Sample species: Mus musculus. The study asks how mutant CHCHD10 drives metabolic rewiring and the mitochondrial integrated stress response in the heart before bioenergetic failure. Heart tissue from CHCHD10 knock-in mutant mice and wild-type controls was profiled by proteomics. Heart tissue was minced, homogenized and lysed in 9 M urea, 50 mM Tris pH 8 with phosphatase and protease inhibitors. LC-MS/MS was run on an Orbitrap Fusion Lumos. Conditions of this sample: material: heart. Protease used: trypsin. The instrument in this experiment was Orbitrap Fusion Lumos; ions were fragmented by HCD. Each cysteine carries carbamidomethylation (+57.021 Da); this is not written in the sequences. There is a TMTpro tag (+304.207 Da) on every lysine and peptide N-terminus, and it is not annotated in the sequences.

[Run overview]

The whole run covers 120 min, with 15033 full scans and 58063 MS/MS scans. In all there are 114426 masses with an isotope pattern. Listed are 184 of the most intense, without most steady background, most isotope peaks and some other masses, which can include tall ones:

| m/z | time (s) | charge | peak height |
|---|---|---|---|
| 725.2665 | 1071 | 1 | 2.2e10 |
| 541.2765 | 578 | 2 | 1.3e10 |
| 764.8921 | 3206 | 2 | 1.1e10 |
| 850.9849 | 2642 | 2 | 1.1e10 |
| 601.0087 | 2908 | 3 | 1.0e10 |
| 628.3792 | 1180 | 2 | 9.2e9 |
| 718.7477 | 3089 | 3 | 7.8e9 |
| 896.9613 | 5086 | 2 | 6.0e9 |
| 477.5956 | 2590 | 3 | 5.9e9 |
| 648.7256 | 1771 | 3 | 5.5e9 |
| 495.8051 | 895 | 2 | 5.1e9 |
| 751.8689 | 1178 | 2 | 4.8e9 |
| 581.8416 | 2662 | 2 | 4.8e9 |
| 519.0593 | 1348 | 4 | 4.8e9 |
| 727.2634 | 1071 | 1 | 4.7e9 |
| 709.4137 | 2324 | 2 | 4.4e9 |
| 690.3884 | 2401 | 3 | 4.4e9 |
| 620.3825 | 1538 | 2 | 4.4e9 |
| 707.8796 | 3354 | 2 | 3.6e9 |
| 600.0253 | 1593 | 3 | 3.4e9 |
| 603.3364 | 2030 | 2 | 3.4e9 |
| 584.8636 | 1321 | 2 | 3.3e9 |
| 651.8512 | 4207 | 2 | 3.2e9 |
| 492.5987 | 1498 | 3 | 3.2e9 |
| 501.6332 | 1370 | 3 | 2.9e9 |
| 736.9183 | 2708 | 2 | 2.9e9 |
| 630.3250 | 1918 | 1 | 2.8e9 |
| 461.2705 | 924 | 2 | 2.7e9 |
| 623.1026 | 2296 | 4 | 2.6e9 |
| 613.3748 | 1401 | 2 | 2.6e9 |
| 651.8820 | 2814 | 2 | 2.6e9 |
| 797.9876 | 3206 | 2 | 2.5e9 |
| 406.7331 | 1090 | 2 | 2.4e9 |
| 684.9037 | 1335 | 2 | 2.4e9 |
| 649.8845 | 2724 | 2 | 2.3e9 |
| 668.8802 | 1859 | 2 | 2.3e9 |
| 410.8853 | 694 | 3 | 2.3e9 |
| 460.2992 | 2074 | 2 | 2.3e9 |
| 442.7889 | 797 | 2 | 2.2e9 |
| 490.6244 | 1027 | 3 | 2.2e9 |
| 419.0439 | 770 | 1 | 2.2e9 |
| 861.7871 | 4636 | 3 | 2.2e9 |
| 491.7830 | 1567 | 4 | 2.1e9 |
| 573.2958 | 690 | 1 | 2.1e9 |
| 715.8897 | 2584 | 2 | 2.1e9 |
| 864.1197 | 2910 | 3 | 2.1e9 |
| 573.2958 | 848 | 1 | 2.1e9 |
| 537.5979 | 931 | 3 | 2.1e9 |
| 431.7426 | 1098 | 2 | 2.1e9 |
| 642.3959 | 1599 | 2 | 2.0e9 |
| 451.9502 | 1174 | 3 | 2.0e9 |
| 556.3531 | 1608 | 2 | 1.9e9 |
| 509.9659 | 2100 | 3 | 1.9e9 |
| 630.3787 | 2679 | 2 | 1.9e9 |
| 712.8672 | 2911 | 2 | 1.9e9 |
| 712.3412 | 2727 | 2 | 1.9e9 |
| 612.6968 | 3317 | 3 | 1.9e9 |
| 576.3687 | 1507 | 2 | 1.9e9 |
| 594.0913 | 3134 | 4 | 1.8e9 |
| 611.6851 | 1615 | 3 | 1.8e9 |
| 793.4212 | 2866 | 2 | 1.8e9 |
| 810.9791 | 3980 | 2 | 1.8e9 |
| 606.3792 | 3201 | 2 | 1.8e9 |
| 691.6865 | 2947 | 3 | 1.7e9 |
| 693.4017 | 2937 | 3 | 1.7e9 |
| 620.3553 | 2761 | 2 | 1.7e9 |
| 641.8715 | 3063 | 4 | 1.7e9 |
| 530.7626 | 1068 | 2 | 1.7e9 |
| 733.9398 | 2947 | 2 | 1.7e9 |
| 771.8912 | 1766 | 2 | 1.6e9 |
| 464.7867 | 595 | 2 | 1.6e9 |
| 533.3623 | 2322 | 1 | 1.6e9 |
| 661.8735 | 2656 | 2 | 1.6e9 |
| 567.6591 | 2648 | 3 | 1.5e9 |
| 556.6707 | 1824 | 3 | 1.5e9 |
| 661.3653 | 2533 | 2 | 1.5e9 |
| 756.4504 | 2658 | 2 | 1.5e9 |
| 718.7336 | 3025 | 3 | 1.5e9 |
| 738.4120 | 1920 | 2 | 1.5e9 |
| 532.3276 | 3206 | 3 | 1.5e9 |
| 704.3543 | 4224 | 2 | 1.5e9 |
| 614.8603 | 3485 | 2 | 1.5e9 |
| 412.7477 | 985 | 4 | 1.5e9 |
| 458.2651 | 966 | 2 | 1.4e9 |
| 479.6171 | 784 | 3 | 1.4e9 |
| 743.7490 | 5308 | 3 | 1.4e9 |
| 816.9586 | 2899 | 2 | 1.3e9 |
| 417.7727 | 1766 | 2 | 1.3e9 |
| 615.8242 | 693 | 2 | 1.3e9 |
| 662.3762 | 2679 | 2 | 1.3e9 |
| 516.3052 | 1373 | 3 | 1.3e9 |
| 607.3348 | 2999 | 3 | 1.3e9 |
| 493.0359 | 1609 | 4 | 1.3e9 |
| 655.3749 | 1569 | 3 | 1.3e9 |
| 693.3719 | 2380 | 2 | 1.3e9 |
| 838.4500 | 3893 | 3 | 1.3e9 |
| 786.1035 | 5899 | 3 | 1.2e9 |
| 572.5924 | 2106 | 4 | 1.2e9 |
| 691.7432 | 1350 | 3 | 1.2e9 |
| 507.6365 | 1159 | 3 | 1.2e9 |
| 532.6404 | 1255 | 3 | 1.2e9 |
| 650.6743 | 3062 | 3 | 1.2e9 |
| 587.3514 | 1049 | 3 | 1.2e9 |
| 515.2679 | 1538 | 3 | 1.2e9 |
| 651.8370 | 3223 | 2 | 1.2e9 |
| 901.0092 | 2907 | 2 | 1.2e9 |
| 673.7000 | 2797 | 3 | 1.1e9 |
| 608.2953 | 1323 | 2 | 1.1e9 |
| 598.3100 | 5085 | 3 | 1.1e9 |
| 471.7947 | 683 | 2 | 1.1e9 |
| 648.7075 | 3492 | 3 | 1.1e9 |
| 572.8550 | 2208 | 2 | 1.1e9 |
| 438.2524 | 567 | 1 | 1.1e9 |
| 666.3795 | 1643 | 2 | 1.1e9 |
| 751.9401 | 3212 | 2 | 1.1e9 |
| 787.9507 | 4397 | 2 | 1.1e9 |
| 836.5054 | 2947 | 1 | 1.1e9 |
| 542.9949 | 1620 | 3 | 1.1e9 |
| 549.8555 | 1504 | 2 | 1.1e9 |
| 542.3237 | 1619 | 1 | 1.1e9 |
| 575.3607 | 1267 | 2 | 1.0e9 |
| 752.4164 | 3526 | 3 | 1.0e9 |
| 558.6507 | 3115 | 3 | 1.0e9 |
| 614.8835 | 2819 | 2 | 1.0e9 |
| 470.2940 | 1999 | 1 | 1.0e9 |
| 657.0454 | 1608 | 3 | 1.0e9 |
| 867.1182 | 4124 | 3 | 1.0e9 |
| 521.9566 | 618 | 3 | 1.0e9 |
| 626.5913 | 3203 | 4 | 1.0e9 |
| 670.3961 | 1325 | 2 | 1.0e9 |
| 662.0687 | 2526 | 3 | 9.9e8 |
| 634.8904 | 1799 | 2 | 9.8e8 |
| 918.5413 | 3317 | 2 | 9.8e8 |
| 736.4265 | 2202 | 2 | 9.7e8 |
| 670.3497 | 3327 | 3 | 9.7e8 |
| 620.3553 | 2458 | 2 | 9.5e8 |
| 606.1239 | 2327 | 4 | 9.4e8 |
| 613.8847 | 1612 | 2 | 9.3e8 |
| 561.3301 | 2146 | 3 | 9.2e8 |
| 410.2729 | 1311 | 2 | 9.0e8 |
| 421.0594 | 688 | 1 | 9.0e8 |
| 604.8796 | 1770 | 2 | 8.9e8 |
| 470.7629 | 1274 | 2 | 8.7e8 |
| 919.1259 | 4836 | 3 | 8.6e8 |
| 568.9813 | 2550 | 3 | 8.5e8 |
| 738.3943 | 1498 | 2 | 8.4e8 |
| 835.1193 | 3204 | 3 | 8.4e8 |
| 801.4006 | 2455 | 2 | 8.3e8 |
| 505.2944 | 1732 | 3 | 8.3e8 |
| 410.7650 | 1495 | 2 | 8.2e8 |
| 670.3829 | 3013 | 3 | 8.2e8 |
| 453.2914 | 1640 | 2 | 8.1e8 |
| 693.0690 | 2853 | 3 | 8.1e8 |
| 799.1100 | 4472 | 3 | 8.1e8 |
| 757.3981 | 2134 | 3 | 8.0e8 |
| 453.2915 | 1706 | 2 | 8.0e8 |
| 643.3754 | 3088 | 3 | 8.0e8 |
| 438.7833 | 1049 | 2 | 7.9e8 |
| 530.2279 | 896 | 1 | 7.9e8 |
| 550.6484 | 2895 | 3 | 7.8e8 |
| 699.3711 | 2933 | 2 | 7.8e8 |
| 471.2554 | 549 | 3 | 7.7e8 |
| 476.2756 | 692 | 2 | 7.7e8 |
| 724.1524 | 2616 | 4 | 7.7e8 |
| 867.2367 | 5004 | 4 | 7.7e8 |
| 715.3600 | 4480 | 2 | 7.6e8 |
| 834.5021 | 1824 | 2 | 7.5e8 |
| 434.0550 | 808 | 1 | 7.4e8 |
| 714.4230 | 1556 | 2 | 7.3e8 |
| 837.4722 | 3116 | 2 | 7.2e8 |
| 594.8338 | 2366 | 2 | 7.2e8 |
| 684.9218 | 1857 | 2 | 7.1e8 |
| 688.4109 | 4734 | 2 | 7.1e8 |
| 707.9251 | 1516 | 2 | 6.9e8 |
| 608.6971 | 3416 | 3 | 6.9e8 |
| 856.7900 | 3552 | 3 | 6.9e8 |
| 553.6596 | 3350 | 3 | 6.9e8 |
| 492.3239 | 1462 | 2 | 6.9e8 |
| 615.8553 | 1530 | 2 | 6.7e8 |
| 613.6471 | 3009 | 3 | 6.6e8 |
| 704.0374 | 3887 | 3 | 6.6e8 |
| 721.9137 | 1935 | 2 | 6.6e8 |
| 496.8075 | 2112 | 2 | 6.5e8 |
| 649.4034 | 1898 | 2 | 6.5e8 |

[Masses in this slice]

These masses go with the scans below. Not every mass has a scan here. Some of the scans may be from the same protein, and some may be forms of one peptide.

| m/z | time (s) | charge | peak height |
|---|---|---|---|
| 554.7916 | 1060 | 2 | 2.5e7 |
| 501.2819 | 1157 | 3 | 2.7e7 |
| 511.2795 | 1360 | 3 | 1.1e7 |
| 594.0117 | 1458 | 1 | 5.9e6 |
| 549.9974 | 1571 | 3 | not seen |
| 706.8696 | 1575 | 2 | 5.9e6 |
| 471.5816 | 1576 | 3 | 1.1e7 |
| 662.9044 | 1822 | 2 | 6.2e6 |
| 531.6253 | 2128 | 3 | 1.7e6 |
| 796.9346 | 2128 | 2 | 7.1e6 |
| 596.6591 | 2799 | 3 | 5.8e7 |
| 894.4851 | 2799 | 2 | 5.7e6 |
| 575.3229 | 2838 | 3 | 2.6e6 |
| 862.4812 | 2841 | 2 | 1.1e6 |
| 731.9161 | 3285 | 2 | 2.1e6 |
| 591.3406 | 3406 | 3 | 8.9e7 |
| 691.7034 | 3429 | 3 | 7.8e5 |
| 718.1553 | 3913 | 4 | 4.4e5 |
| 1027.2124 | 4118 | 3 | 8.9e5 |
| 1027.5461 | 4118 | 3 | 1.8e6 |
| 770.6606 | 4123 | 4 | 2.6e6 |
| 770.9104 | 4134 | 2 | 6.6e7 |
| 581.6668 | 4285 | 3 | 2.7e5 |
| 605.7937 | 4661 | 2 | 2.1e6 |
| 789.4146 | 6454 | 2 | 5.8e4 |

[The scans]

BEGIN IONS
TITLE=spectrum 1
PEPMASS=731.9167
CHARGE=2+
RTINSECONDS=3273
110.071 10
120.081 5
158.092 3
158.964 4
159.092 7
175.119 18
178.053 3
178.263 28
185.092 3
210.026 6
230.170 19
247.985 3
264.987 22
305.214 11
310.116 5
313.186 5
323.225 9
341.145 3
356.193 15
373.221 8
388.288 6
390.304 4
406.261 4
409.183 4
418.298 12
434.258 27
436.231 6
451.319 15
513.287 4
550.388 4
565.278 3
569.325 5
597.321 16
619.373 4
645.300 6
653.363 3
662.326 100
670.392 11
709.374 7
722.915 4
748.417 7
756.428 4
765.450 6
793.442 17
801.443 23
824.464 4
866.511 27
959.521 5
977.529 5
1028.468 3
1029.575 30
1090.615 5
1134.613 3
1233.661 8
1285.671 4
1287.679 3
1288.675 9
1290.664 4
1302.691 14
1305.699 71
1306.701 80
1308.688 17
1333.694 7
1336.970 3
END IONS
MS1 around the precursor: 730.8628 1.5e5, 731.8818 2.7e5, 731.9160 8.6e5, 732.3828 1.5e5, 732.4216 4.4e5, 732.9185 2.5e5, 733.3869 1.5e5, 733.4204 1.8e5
Putative peptide: EYPVPSLPTR
Probability: 99%
Assignments:
- y1, 175.12
- y3, 373.22
- y6, 670.39
- y8, 866.51
- y9, 1029.58
- b1, 434.26
- b2, 597.32
- b4, 793.44
- b6, 977.53
- b7, 1090.62
- y1-NH3, 158.09
- y3-NH3, 356.19
- y6-NH3, 653.36
- b6-H2O, 959.52
- a1, 406.26
- a2, 569.33
- a4, 765.45
- parent-H2O++, 722.92
- cleaved tag, 305.21

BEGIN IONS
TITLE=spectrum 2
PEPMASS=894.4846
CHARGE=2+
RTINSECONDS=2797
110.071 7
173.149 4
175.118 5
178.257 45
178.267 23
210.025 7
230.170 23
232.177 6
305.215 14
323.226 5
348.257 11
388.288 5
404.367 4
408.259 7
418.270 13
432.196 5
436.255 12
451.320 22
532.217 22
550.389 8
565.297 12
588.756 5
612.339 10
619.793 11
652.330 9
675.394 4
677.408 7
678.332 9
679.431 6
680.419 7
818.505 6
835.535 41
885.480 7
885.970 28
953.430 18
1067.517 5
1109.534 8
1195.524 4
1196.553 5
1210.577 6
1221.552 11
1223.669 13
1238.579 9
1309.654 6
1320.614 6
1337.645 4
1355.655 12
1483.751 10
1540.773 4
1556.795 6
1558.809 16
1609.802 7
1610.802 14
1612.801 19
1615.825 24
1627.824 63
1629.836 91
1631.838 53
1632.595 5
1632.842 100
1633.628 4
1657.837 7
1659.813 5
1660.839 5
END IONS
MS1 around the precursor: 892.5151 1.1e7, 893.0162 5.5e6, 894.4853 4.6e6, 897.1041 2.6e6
Putative peptide: MESWDREVK
Probability: 99%
Assignments:
- y1, 451.32
- y2, 550.39
- y3, 679.43
- y4, 835.54
- y4++, 418.27
- y7, 1223.67
- y7++, 612.34
- b1, 436.26
- b2, 565.30
- b3, 652.33
- b5, 953.43
- b6, 1109.53
- b7, 1238.58
- b7++, 619.79
- b8, 1337.65
- y4-NH3, 818.51
- b7-NH3, 1221.55
- b8-NH3, 1320.61
- a1, 408.26
- a7, 1210.58
- a8, 1309.65
- parent-H2O++, 885.48
- parent-NH3++, 885.97
- cleaved tag, 305.22

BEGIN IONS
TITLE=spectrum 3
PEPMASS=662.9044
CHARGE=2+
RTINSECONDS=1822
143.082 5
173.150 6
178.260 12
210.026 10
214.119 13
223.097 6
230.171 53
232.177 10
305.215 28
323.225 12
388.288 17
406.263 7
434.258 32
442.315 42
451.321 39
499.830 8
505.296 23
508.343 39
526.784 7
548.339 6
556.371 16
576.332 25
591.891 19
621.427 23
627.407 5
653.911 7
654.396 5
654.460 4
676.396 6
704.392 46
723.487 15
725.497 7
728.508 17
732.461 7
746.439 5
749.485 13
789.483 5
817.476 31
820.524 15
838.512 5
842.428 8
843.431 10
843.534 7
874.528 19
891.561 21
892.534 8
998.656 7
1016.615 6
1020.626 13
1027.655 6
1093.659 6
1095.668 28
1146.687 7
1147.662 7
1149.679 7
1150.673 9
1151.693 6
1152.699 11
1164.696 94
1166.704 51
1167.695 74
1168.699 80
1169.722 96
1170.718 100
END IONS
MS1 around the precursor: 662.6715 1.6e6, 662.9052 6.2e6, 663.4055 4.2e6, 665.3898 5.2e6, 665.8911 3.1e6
Putative peptide: EAAQLGK
Probability: 90%
Assignments:
- y1, 451.32
- y2, 508.34
- y3, 621.43
- y4, 749.49
- y5, 820.52
- y6, 891.56
- b1, 434.26
- b2, 505.30
- b3, 576.33
- b4, 704.39
- b5, 817.48
- y4-NH3, 732.46
- y6-NH3, 874.53
- a1, 406.26
- a3, 548.34
- a4, 676.40
- a5, 789.48
- parent-NH3++, 654.40
- cleaved tag, 305.22

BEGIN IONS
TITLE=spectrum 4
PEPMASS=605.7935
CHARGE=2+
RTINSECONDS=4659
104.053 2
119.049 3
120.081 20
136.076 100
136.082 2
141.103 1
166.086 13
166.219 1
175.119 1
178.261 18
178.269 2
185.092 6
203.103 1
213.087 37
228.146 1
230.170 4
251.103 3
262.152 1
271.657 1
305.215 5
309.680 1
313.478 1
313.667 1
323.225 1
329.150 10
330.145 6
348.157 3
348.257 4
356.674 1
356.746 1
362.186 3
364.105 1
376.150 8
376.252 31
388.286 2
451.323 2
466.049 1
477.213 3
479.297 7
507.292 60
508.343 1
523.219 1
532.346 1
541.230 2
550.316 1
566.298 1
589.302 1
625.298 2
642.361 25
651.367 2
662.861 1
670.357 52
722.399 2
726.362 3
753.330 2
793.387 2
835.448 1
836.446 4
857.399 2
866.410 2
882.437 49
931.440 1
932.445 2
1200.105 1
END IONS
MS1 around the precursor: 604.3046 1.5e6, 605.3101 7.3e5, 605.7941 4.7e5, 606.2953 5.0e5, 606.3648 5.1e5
Putative peptide: AMYPDYF
Probability: 85%
Alternatives: another sequence or form (confidence 15%)
Assignments:
- y1, 166.09
- y2, 329.15
- y4, 541.23
- b1, 376.25
- b2, 507.29
- b3, 670.36
- b5, 882.44
- y4-H2O, 523.22
- a1, 348.26
- a2, 479.30
- a3, 642.36
- internal PD-CO, 185.09
- internal PD, 213.09
- internal YPD, 376.15
- imm. M, 104.05
- imm. F, 120.08
- imm. Y, 136.08
- cleaved tag, 305.22

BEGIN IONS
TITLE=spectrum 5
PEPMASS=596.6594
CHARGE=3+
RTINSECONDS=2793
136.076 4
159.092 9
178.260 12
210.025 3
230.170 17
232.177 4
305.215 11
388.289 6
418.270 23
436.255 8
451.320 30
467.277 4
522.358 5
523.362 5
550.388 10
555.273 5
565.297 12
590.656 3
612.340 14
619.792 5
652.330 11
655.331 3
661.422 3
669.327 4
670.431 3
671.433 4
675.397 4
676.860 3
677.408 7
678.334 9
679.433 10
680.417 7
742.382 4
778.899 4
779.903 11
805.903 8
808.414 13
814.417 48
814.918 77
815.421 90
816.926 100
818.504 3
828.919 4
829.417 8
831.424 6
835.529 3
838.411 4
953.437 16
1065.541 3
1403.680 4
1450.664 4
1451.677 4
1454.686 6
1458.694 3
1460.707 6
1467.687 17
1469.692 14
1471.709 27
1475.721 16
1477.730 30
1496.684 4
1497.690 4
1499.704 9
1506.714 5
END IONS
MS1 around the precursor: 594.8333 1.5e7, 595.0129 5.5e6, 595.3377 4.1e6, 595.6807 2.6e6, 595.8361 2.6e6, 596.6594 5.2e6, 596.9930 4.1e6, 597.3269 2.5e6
The same neutral mass as scan 2, at another charge and at about the same time. Recurring here: that scan's b5, b7++, y1, y2, y3, y4, y4++ and y7++.
Putative peptide: MESWDREVK
Probability: 99%
Assignments:
- y1, 451.32
- y2, 550.39
- y3, 679.43
- y4, 835.53
- y4++, 418.27
- y7++, 612.34
- y8++, 676.86
- b1, 436.26
- b2, 565.30
- b3, 652.33
- b4, 838.41
- b5, 953.44
- b6++, 555.27
- b7++, 619.79
- b8++, 669.33
- y3-H2O, 661.42
- y4-NH3, 818.50
- parent-H2O+++, 590.66
- imm. W, 159.09
- cleaved tag, 305.22

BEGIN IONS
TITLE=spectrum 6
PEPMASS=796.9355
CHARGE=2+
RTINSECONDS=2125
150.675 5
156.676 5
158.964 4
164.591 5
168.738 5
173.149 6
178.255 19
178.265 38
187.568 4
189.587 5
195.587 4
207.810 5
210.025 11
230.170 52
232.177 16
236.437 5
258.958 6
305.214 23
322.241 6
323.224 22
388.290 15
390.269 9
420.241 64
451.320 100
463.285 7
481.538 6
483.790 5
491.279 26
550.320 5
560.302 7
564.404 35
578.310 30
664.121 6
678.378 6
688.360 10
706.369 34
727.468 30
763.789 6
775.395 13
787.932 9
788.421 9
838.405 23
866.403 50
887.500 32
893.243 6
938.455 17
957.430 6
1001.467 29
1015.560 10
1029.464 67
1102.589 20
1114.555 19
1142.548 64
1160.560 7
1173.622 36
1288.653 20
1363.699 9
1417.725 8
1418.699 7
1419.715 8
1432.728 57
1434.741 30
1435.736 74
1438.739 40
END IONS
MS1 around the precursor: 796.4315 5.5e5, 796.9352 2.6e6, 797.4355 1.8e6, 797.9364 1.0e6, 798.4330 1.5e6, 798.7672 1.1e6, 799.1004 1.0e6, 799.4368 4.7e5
Putative peptide: DASQCYIK
Probability: 99%
Assignments:
- y1, 451.32
- y2, 564.40
- y3, 727.47
- y4, 887.50
- y5, 1015.56
- y6, 1102.59
- y7, 1173.62
- b1, 420.24
- b2, 491.28
- b3, 578.31
- b4, 706.37
- b5, 866.40
- b6, 1029.46
- b7, 1142.55
- b3-H2O, 560.30
- b4-H2O, 688.36
- a2, 463.29
- a3, 550.32
- a4, 678.38
- a5, 838.41
- a6, 1001.47
- a7, 1114.56
- parent-H2O++, 787.93
- parent-NH3++, 788.42
- cleaved tag, 305.21

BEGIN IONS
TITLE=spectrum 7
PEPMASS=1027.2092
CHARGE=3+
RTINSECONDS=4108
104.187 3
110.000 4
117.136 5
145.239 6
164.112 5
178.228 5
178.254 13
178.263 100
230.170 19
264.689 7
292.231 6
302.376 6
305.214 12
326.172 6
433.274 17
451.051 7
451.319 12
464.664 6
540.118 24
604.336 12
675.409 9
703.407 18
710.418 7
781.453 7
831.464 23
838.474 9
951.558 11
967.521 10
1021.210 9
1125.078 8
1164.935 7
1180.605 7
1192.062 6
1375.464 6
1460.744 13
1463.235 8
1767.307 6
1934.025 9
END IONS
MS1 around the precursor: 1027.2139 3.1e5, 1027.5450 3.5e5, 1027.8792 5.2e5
Putative peptide: QNGVQPSMPTAAERDEILGAMQK
Probability: 90%
Assignments:
- y1, 451.32
- y3, 710.42
- y4, 781.45
- y5, 838.47
- y6, 951.56
- y15, 1934.03
- y15++, 967.52
- y18++, 1125.08
- b1, 433.27
- b3, 604.34
- b4, 703.41
- b5, 831.46
- y19-NH3++, 1180.61
- a4, 675.41
- parent-H2O+++, 1021.21
- cleaved tag, 305.21

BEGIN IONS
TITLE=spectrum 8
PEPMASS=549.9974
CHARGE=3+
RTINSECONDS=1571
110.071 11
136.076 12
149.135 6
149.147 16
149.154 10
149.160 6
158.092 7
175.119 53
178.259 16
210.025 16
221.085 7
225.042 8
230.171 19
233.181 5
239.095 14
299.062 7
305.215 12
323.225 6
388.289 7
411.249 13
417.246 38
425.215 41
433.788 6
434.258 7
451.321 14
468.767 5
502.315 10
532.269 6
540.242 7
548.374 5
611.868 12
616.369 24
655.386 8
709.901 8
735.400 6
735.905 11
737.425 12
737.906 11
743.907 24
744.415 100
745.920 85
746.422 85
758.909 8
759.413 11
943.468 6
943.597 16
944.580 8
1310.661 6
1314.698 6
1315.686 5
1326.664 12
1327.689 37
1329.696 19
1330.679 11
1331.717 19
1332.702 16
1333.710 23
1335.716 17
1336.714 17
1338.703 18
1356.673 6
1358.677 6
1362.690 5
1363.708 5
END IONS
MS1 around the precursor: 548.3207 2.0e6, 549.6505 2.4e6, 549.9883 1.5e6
Putative peptide: EKHLDLER
Probability: 99%
Assignments:
- y1, 175.12
- y3, 417.25
- y4, 532.27
- b1, 434.26
- b2++, 433.79
- b3++, 502.32
- b5++, 616.37
- b7++, 737.43
- y1-NH3, 158.09
- imm. H, 110.07
- cleaved tag, 305.22

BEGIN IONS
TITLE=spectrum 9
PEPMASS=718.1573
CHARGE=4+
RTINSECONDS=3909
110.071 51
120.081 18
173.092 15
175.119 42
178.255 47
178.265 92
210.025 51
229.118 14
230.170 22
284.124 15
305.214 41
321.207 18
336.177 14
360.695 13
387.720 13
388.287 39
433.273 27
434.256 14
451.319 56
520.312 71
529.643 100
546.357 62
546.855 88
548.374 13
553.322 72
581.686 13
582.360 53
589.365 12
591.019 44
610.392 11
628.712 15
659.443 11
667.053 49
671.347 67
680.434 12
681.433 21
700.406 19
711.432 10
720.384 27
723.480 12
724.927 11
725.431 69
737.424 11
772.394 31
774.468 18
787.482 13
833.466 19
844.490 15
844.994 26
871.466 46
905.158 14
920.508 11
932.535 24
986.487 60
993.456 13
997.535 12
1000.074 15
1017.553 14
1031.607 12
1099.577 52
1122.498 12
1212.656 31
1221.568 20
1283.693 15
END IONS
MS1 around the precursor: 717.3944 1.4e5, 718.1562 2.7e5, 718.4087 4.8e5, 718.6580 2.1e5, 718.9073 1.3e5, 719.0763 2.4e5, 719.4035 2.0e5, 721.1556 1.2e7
Putative peptide: QIIDQDKHALLDVTPNAVDR
Probability: 99%
Assignments:
- y1, 175.12
- y6, 671.35
- y6++, 336.18
- y7, 772.39
- y8, 871.47
- y9, 986.49
- y10, 1099.58
- y11, 1212.66
- y12, 1283.69
- b1, 433.27
- b2, 546.36
- b3, 659.44
- b4, 774.47
- b6, 1017.55
- b7++, 725.43
- b8+++, 529.64
- b9+++, 553.32
- b10+++, 591.02
- b11+++, 628.71
- b12++, 1000.07
- b12+++, 667.05
- internal ID, 229.12
- imm. H, 110.07
- cleaved tag, 305.21

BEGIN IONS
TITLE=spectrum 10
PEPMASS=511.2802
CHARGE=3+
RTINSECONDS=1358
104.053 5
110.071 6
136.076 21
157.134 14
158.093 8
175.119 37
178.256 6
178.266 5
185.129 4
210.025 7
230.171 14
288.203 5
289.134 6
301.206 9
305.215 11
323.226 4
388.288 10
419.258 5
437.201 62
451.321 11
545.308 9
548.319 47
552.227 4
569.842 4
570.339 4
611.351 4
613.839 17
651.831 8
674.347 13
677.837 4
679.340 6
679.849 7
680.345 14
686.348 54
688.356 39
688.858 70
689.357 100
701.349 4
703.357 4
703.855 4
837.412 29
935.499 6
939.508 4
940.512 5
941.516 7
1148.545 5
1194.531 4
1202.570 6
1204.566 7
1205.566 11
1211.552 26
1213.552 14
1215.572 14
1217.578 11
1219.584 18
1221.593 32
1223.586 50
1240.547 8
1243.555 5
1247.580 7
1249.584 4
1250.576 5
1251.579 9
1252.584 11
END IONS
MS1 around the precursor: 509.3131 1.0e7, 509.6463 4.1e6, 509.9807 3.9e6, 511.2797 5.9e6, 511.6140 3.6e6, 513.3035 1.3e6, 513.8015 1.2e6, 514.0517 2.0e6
Putative peptide: NEKDMMR
Probability: 99%
Assignments:
- y1, 175.12
- y3, 437.20
- y4, 552.23
- b1, 419.26
- b4++, 548.32
- b5++, 613.84
- y1-NH3, 158.09
- y2-NH3, 289.13
- imm. M, 104.05
- cleaved tag, 305.22

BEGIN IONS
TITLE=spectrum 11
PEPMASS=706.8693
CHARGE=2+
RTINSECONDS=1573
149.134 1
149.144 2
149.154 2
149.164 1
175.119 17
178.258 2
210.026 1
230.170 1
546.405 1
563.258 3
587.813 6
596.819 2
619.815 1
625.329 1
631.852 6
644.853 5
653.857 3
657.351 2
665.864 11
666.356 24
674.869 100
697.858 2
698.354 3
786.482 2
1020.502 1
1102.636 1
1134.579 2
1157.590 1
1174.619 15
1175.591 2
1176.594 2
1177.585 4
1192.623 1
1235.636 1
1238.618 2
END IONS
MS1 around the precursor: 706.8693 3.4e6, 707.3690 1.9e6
Putative peptide: LRM(ox)ESWDR
Probability: 90%
Assignments:
- y1, 175.12
- y4, 563.26
- b7, 1238.62
- b7++, 619.82
- b4-CH4SO, 786.48
- b7-CH4SO, 1174.62
- a2, 546.41
- parent-CH4SO++, 674.87
- parent-H2O++, 697.86
- parent-NH3++, 698.35

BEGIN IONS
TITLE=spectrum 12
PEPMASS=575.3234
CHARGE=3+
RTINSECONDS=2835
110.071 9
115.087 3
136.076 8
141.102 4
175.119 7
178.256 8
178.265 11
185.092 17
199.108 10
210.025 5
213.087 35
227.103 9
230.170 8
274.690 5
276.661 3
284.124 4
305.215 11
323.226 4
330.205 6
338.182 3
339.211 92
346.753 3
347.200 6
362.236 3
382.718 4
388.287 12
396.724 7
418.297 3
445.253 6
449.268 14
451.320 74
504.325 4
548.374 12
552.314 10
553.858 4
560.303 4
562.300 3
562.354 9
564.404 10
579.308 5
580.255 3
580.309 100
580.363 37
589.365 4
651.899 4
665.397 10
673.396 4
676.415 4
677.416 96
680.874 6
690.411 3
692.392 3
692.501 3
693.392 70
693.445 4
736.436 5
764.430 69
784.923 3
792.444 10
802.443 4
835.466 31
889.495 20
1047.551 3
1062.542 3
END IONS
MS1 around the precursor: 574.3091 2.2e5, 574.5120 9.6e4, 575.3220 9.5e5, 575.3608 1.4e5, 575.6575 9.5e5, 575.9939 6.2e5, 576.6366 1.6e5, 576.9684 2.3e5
Putative peptide: GSMIAAPDPEK
Probability: 99%
Assignments:
- y1, 451.32
- y2, 580.36
- y3, 677.42
- y3++, 339.21
- y4, 792.44
- y4++, 396.72
- y5, 889.50
- y5++, 445.25
- b1, 362.24
- b2, 449.27
- b3, 580.31
- b4, 693.39
- b5, 764.43
- b6, 835.47
- b8, 1047.55
- y2-H2O, 562.35
- y3-H2O++, 330.21
- b3-H2O, 562.30
- a3, 552.31
- a4, 665.40
- a5, 736.44
- internal PD-CO, 185.09
- internal PE-CO, 199.11
- internal PD, 213.09
- internal PE, 227.10
- internal APD, 284.12
- cleaved tag, 305.22

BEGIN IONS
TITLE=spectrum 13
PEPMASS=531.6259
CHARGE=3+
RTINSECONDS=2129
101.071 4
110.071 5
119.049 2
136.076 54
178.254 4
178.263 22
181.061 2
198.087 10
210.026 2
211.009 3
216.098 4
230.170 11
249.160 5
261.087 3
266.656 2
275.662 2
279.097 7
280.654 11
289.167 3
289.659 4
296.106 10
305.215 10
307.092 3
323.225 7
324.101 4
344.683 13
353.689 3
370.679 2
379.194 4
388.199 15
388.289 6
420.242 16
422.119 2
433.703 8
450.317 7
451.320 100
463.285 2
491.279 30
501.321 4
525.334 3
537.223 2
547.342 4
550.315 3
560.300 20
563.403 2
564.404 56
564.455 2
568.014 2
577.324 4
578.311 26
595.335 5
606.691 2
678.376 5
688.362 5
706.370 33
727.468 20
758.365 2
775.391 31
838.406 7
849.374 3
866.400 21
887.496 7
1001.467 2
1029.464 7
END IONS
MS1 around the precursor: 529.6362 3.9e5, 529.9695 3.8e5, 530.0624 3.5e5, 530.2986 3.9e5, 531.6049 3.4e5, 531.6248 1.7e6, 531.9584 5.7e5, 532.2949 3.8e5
Same neutral mass as scan 6, at another charge and at about the same time. Shared peaks include scan 6's b3, b4, b5, b6, y1, y2, y3 and y4.
Putative peptide: DASQCYIK
Probability: 99%
Assignments:
- y1, 451.32
- y2, 564.40
- y3, 727.47
- y4, 887.50
- b1, 420.24
- b2, 491.28
- b3, 578.31
- b4, 706.37
- b5, 866.40
- b6, 1029.46
- b3-H2O, 560.30
- b4-H2O, 688.36
- b5-NH3, 849.37
- a2, 463.29
- a3, 550.32
- a4, 678.38
- a5, 838.41
- a6, 1001.47
- internal SQ-H2O, 198.09
- internal SQ, 216.10
- internal CY-CO, 296.11
- internal CY, 324.10
- imm. Q, 101.07
- imm. Y, 136.08
- cleaved tag, 305.22

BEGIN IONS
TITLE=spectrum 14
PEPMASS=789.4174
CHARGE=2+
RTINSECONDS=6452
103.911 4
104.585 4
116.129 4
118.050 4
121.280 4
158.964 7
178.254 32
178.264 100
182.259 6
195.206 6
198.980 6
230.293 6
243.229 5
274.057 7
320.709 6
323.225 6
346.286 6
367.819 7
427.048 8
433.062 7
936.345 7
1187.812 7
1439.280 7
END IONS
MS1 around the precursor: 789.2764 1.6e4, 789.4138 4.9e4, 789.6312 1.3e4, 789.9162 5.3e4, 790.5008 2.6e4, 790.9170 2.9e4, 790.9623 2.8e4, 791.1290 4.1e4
Putative peptide: unidentified

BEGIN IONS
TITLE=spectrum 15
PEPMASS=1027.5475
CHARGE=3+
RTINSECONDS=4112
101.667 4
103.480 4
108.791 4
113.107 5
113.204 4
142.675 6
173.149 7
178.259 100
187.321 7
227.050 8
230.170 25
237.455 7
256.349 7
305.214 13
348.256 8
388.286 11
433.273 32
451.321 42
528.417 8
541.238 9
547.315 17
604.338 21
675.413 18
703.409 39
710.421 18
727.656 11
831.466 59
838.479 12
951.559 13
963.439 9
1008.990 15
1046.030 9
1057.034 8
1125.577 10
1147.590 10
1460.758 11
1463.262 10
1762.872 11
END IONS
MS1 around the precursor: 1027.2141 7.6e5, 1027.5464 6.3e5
Putative peptide: QNGVQPSMPTAAERDEILGAMQK selected as M+1
Probability: 90%
Assignments:
- y1, 451.32
- y3, 710.42
- y5, 838.48
- y6, 951.56
- b1, 433.27
- b2, 547.32
- b3, 604.34
- b4, 703.41
- b5, 831.47
- a4, 675.41
- cleaved tag, 305.21

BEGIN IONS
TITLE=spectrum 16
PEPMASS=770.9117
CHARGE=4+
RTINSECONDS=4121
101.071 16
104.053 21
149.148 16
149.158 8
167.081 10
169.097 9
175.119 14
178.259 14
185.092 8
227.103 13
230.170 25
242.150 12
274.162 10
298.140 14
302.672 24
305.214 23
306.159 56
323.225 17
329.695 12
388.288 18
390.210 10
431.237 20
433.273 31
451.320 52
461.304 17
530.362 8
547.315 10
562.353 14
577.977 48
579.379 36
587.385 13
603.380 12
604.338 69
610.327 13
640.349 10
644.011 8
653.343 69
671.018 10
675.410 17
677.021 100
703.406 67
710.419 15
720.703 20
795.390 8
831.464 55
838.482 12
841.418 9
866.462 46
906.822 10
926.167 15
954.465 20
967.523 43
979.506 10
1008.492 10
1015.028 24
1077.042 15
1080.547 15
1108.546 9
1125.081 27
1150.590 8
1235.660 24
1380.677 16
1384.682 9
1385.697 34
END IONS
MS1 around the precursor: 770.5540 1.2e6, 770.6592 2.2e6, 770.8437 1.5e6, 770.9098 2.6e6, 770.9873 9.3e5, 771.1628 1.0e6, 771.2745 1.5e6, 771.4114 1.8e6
Putative peptide: QNGVQPSMPTAAERDEILGAMQK selected as M+1
Probability: 99%
Assignments:
- y1, 451.32
- y2, 579.38
- y3, 710.42
- y5, 838.48
- y15++, 967.52
- y18++, 1125.08
- b1, 433.27
- b2, 547.32
- b3, 604.34
- b4, 703.41
- b5, 831.46
- b16++, 1008.49
- y2-NH3, 562.35
- a4, 675.41
- internal LGA, 242.15
- imm. Q, 101.07
- imm. M, 104.05
- cleaved tag, 305.21

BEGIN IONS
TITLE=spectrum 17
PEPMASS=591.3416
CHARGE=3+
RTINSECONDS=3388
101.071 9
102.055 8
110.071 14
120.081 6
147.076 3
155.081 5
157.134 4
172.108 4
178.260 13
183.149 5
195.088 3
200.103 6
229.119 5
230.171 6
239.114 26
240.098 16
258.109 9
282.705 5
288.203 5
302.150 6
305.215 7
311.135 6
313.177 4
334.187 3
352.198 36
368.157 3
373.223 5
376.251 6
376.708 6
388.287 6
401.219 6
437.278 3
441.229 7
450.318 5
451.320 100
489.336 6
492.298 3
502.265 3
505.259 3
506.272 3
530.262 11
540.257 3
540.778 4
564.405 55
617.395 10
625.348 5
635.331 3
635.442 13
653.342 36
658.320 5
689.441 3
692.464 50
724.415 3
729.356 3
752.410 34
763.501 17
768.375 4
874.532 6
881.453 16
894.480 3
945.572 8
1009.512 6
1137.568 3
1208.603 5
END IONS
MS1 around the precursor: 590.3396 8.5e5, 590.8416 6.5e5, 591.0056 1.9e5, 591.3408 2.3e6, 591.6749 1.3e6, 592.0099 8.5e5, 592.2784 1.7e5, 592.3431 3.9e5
Putative peptide: GGADLYQAQLK
Probability: 90%
Assignments:
- y1, 451.32
- y2, 564.41
- y2++, 282.71
- y3, 692.46
- y4, 763.50
- y5-NH3, 874.53
- imm. Q, 101.07
- cleaved tag, 305.22

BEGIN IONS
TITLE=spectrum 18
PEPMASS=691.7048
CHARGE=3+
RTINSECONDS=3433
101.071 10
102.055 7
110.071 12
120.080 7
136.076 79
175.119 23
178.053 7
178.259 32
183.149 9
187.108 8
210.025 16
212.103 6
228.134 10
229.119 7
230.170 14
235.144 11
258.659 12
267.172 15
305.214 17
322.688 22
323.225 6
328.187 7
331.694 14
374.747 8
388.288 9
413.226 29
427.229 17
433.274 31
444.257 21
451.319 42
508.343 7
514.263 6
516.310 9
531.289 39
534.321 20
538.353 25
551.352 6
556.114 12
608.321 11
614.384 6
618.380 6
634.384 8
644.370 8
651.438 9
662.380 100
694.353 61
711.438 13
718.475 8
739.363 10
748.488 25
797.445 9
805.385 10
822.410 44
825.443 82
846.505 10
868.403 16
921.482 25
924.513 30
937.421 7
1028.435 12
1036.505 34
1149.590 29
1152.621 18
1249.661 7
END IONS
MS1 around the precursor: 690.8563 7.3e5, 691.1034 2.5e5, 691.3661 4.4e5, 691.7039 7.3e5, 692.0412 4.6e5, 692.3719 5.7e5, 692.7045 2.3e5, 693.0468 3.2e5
Putative peptide: QTQYVLDVQYSPTAR
Probability: 99%
Assignments:
- y1, 175.12
- y4, 444.26
- y5, 531.29
- y6, 694.35
- y7, 822.41
- y8, 921.48
- y9, 1036.51
- y10, 1149.59
- b1, 433.27
- b2, 534.32
- b3, 662.38
- b4, 825.44
- b5, 924.51
- b7, 1152.62
- y4-NH3, 427.23
- y5-NH3, 514.26
- y7-NH3, 805.39
- b2-H2O, 516.31
- b3-H2O, 644.37
- a3, 634.38
- a4, 797.45
- internal VQ, 228.13
- internal LD, 229.12
- internal VLD, 328.19
- imm. Q, 101.07
- imm. Y, 136.08
- cleaved tag, 305.21

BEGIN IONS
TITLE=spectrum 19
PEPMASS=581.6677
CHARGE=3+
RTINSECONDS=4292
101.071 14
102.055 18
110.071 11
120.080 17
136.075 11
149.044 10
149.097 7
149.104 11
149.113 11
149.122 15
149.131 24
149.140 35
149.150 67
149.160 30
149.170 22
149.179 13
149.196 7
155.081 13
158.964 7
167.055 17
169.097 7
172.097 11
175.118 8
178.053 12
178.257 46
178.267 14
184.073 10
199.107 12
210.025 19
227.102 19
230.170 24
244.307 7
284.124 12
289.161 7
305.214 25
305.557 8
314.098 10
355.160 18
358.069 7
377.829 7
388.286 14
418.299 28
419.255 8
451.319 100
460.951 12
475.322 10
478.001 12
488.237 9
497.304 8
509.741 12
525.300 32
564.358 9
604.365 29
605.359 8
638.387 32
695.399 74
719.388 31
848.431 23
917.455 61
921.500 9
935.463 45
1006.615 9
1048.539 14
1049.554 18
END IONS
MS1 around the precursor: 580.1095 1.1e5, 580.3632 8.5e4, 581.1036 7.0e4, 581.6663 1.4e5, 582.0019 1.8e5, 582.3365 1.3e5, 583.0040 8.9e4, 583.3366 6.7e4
Putative peptide: LGEDESLLMK
Probability: 99%
Assignments:
- y1, 451.32
- b1, 418.30
- b2, 475.32
- b3, 604.37
- b4, 719.39
- b5, 848.43
- b6, 935.46
- b7, 1048.54
- b6-H2O, 917.46
- imm. E, 102.06
- cleaved tag, 305.21

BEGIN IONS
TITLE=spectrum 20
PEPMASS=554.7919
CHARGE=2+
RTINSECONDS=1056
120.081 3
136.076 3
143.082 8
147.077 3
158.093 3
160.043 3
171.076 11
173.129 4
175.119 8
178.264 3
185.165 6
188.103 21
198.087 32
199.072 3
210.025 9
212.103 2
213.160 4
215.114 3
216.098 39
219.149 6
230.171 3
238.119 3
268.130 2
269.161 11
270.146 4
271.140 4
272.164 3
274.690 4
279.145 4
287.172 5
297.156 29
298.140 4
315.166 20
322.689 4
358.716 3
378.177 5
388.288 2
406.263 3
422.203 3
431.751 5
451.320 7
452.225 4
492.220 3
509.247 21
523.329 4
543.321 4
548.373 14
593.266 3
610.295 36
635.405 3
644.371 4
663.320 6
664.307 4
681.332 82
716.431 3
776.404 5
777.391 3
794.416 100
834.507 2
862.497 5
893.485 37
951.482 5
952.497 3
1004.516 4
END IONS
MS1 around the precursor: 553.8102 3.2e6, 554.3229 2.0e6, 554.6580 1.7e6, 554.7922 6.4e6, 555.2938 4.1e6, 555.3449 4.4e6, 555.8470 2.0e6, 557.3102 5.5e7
Putative peptide: ASHGYGGR
Probability: 50%
Alternatives: another sequence or form (confidence 50%)
Assignments:
- y1, 175.12
- y4, 452.23
- y5, 509.25
- y1-NH3, 158.09
- y2-NH3, 215.11
- y5-NH3, 492.22
- imm. Y, 136.08

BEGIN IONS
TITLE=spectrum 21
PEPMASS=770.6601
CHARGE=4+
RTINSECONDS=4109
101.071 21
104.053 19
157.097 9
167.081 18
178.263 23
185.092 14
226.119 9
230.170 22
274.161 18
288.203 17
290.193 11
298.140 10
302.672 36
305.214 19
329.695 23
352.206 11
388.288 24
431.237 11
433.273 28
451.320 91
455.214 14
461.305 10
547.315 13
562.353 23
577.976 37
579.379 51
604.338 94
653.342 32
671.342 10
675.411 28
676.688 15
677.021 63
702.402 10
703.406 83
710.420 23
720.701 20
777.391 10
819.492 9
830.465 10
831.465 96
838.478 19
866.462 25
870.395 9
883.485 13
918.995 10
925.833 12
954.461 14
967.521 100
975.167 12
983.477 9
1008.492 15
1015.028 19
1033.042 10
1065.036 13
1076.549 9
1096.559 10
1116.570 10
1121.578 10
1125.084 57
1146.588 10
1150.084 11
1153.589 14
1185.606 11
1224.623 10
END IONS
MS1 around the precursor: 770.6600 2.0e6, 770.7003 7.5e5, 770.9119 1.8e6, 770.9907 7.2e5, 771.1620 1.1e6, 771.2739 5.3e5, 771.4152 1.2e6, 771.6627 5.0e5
The same neutral mass as scan 7, at another charge and at about the same time. The peaks in common include that scan's b3, b4, b5, y1, y3, y5, y15++ and y18++.
Putative peptide: QNGVQPSMPTAAERDEILGAMQK
Probability: 99%
Assignments:
- y1, 451.32
- y2, 579.38
- y2++, 290.19
- y3, 710.42
- y5, 838.48
- y14++, 919.00
- y15++, 967.52
- y16++, 1033.04
- y17++, 1076.55
- y18++, 1125.08
- b1, 433.27
- b2, 547.32
- b3, 604.34
- b4, 703.41
- b5, 831.47
- b8, 1146.59
- b16++, 1008.49
- b17++, 1065.04
- b18++, 1121.58
- b19++, 1150.08
- b20++, 1185.61
- y2-NH3, 562.35
- y18-NH3++, 1116.57
- a4, 675.41
- internal GV, 157.10
- internal PS-H2O, 167.08
- internal PS, 185.09
- internal QP, 226.12
- imm. Q, 101.07
- imm. M, 104.05
- cleaved tag, 305.21

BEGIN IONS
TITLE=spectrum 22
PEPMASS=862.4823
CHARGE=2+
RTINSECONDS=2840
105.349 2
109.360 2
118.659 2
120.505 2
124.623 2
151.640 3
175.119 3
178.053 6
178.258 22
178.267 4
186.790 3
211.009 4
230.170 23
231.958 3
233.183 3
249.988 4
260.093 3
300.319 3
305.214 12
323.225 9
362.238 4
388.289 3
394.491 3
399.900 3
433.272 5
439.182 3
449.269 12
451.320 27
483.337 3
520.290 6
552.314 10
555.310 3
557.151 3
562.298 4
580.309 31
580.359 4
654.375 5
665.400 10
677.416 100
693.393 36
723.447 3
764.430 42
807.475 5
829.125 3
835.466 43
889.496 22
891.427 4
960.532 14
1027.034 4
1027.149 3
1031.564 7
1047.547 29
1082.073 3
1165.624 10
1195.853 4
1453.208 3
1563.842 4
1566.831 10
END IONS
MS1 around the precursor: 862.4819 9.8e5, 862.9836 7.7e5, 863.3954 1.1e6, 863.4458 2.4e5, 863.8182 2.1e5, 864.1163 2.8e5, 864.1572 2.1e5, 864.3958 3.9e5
Same neutral mass as scan 12, at another charge and at about the same time. Shared peaks include scan 12's b4, b5, b6, b8, y1, y2, y3 and y5.
Putative peptide: GSMIAAPDPEK
Probability: 99%
Assignments:
- y1, 451.32
- y2, 580.36
- y3, 677.42
- y5, 889.50
- y6, 960.53
- y7, 1031.56
- b1, 362.24
- b2, 449.27
- b3, 580.31
- b4, 693.39
- b5, 764.43
- b6, 835.47
- b8, 1047.55
- b3-H2O, 562.30
- a3, 552.31
- a4, 665.40
- a6, 807.48
- internal PDPE, 439.18
- cleaved tag, 305.21

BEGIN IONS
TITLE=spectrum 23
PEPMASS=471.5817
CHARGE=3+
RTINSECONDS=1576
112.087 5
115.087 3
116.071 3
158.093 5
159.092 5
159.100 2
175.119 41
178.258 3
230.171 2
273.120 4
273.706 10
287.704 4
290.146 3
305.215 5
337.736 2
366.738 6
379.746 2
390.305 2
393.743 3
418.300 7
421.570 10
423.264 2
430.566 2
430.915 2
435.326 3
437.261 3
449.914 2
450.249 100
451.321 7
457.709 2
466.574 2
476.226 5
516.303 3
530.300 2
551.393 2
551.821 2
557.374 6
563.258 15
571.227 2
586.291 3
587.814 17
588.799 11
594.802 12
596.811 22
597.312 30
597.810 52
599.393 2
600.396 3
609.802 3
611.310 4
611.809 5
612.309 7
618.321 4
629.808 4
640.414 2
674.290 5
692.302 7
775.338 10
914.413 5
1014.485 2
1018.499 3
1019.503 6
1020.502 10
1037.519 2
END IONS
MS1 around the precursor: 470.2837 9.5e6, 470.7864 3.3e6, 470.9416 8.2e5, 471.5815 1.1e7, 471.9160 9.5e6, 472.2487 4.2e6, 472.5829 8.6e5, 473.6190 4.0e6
Putative peptide: LRM(ox)ESWDR
Probability: 99%
Assignments:
- y1, 175.12
- y2, 290.15
- y3, 476.23
- y4, 563.26
- y5, 692.30
- b1, 418.30
- b2++, 287.70
- y1-NH3, 158.09
- y2-NH3, 273.12
- y5-H2O, 674.29
- y6-CH4SO, 775.34
- b2-NH3, 557.37
- a1, 390.31
- parent-CH4SO+++, 450.25
- imm. R-NH3, 112.09
- imm. W, 159.09
- cleaved tag, 305.22

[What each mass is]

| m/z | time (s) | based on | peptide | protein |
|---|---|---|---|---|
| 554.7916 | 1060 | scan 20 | ASHGYGGR (only a guess) | Hcls1, if the peptide is right |
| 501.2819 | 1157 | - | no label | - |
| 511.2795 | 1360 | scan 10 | NEKDMMR | Ndufb9 |
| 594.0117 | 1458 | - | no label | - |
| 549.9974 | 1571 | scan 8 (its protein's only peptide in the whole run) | EKHLDLER | Adk (rests on one peptide) |
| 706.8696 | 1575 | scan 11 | LRM(ox)ESWDR | Ndufb9 |
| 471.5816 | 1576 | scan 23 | LRM(ox)ESWDR | Ndufb9 |
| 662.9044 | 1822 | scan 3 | EAAQLGK | Txnrd2 |
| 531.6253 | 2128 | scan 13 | DASQCYIK | Txnrd2 |
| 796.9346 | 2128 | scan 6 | DASQCYIK | Txnrd2 |
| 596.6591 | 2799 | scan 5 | MESWDREVK | Ndufb9 |
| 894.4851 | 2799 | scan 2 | MESWDREVK | Ndufb9 |
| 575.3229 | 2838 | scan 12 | GSMIAAPDPEK | Man2c1 |
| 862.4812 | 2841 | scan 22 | GSMIAAPDPEK | Man2c1 |
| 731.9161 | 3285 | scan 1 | EYPVPSLPTR | Hcls1 |
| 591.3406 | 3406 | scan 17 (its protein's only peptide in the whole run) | GGADLYQAQLK | Semenoclotin (Q62216) (rests on one peptide) |
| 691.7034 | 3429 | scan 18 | QTQYVLDVQYSPTAR | Cadm4 |
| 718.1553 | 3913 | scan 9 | QIIDQDKHALLDVTPNAVDR | Tjp1 |
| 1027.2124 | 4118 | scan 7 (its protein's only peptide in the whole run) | QNGVQPSMPTAAERDEILGAMQK | Chchd7 (rests on one peptide) |
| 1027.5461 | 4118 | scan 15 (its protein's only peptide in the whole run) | QNGVQPSMPTAAERDEILGAMQK selected as M+1 | Chchd7 (rests on one peptide) |
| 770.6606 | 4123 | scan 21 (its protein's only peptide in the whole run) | QNGVQPSMPTAAERDEILGAMQK | Chchd7 (rests on one peptide) |
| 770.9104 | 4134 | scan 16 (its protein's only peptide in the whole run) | QNGVQPSMPTAAERDEILGAMQK selected as M+1 | Chchd7 (rests on one peptide) |
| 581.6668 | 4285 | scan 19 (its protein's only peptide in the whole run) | LGEDESLLMK | Ppp6r3 (rests on one peptide) |
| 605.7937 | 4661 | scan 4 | AMYPDYF | Ndufb9 |
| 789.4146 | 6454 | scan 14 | no label | - |

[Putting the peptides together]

- Scans 2, 4, 5, 10, 11 and 23: 4 peptides of NADH dehydrogenase [ubiquinone] 1 beta subcomplex subunit 9 (Ndufb9, Q9CQJ8). These scans cover residues 53-59, 113-119 and 128-138 of its 179 residues.
- Scans 3, 6 and 13: 2 peptides of Thioredoxin reductase 2, mitochondrial (Txnrd2, Q9JLT4). These scans cover residues 57-63 and 442-449 of its 524 residues.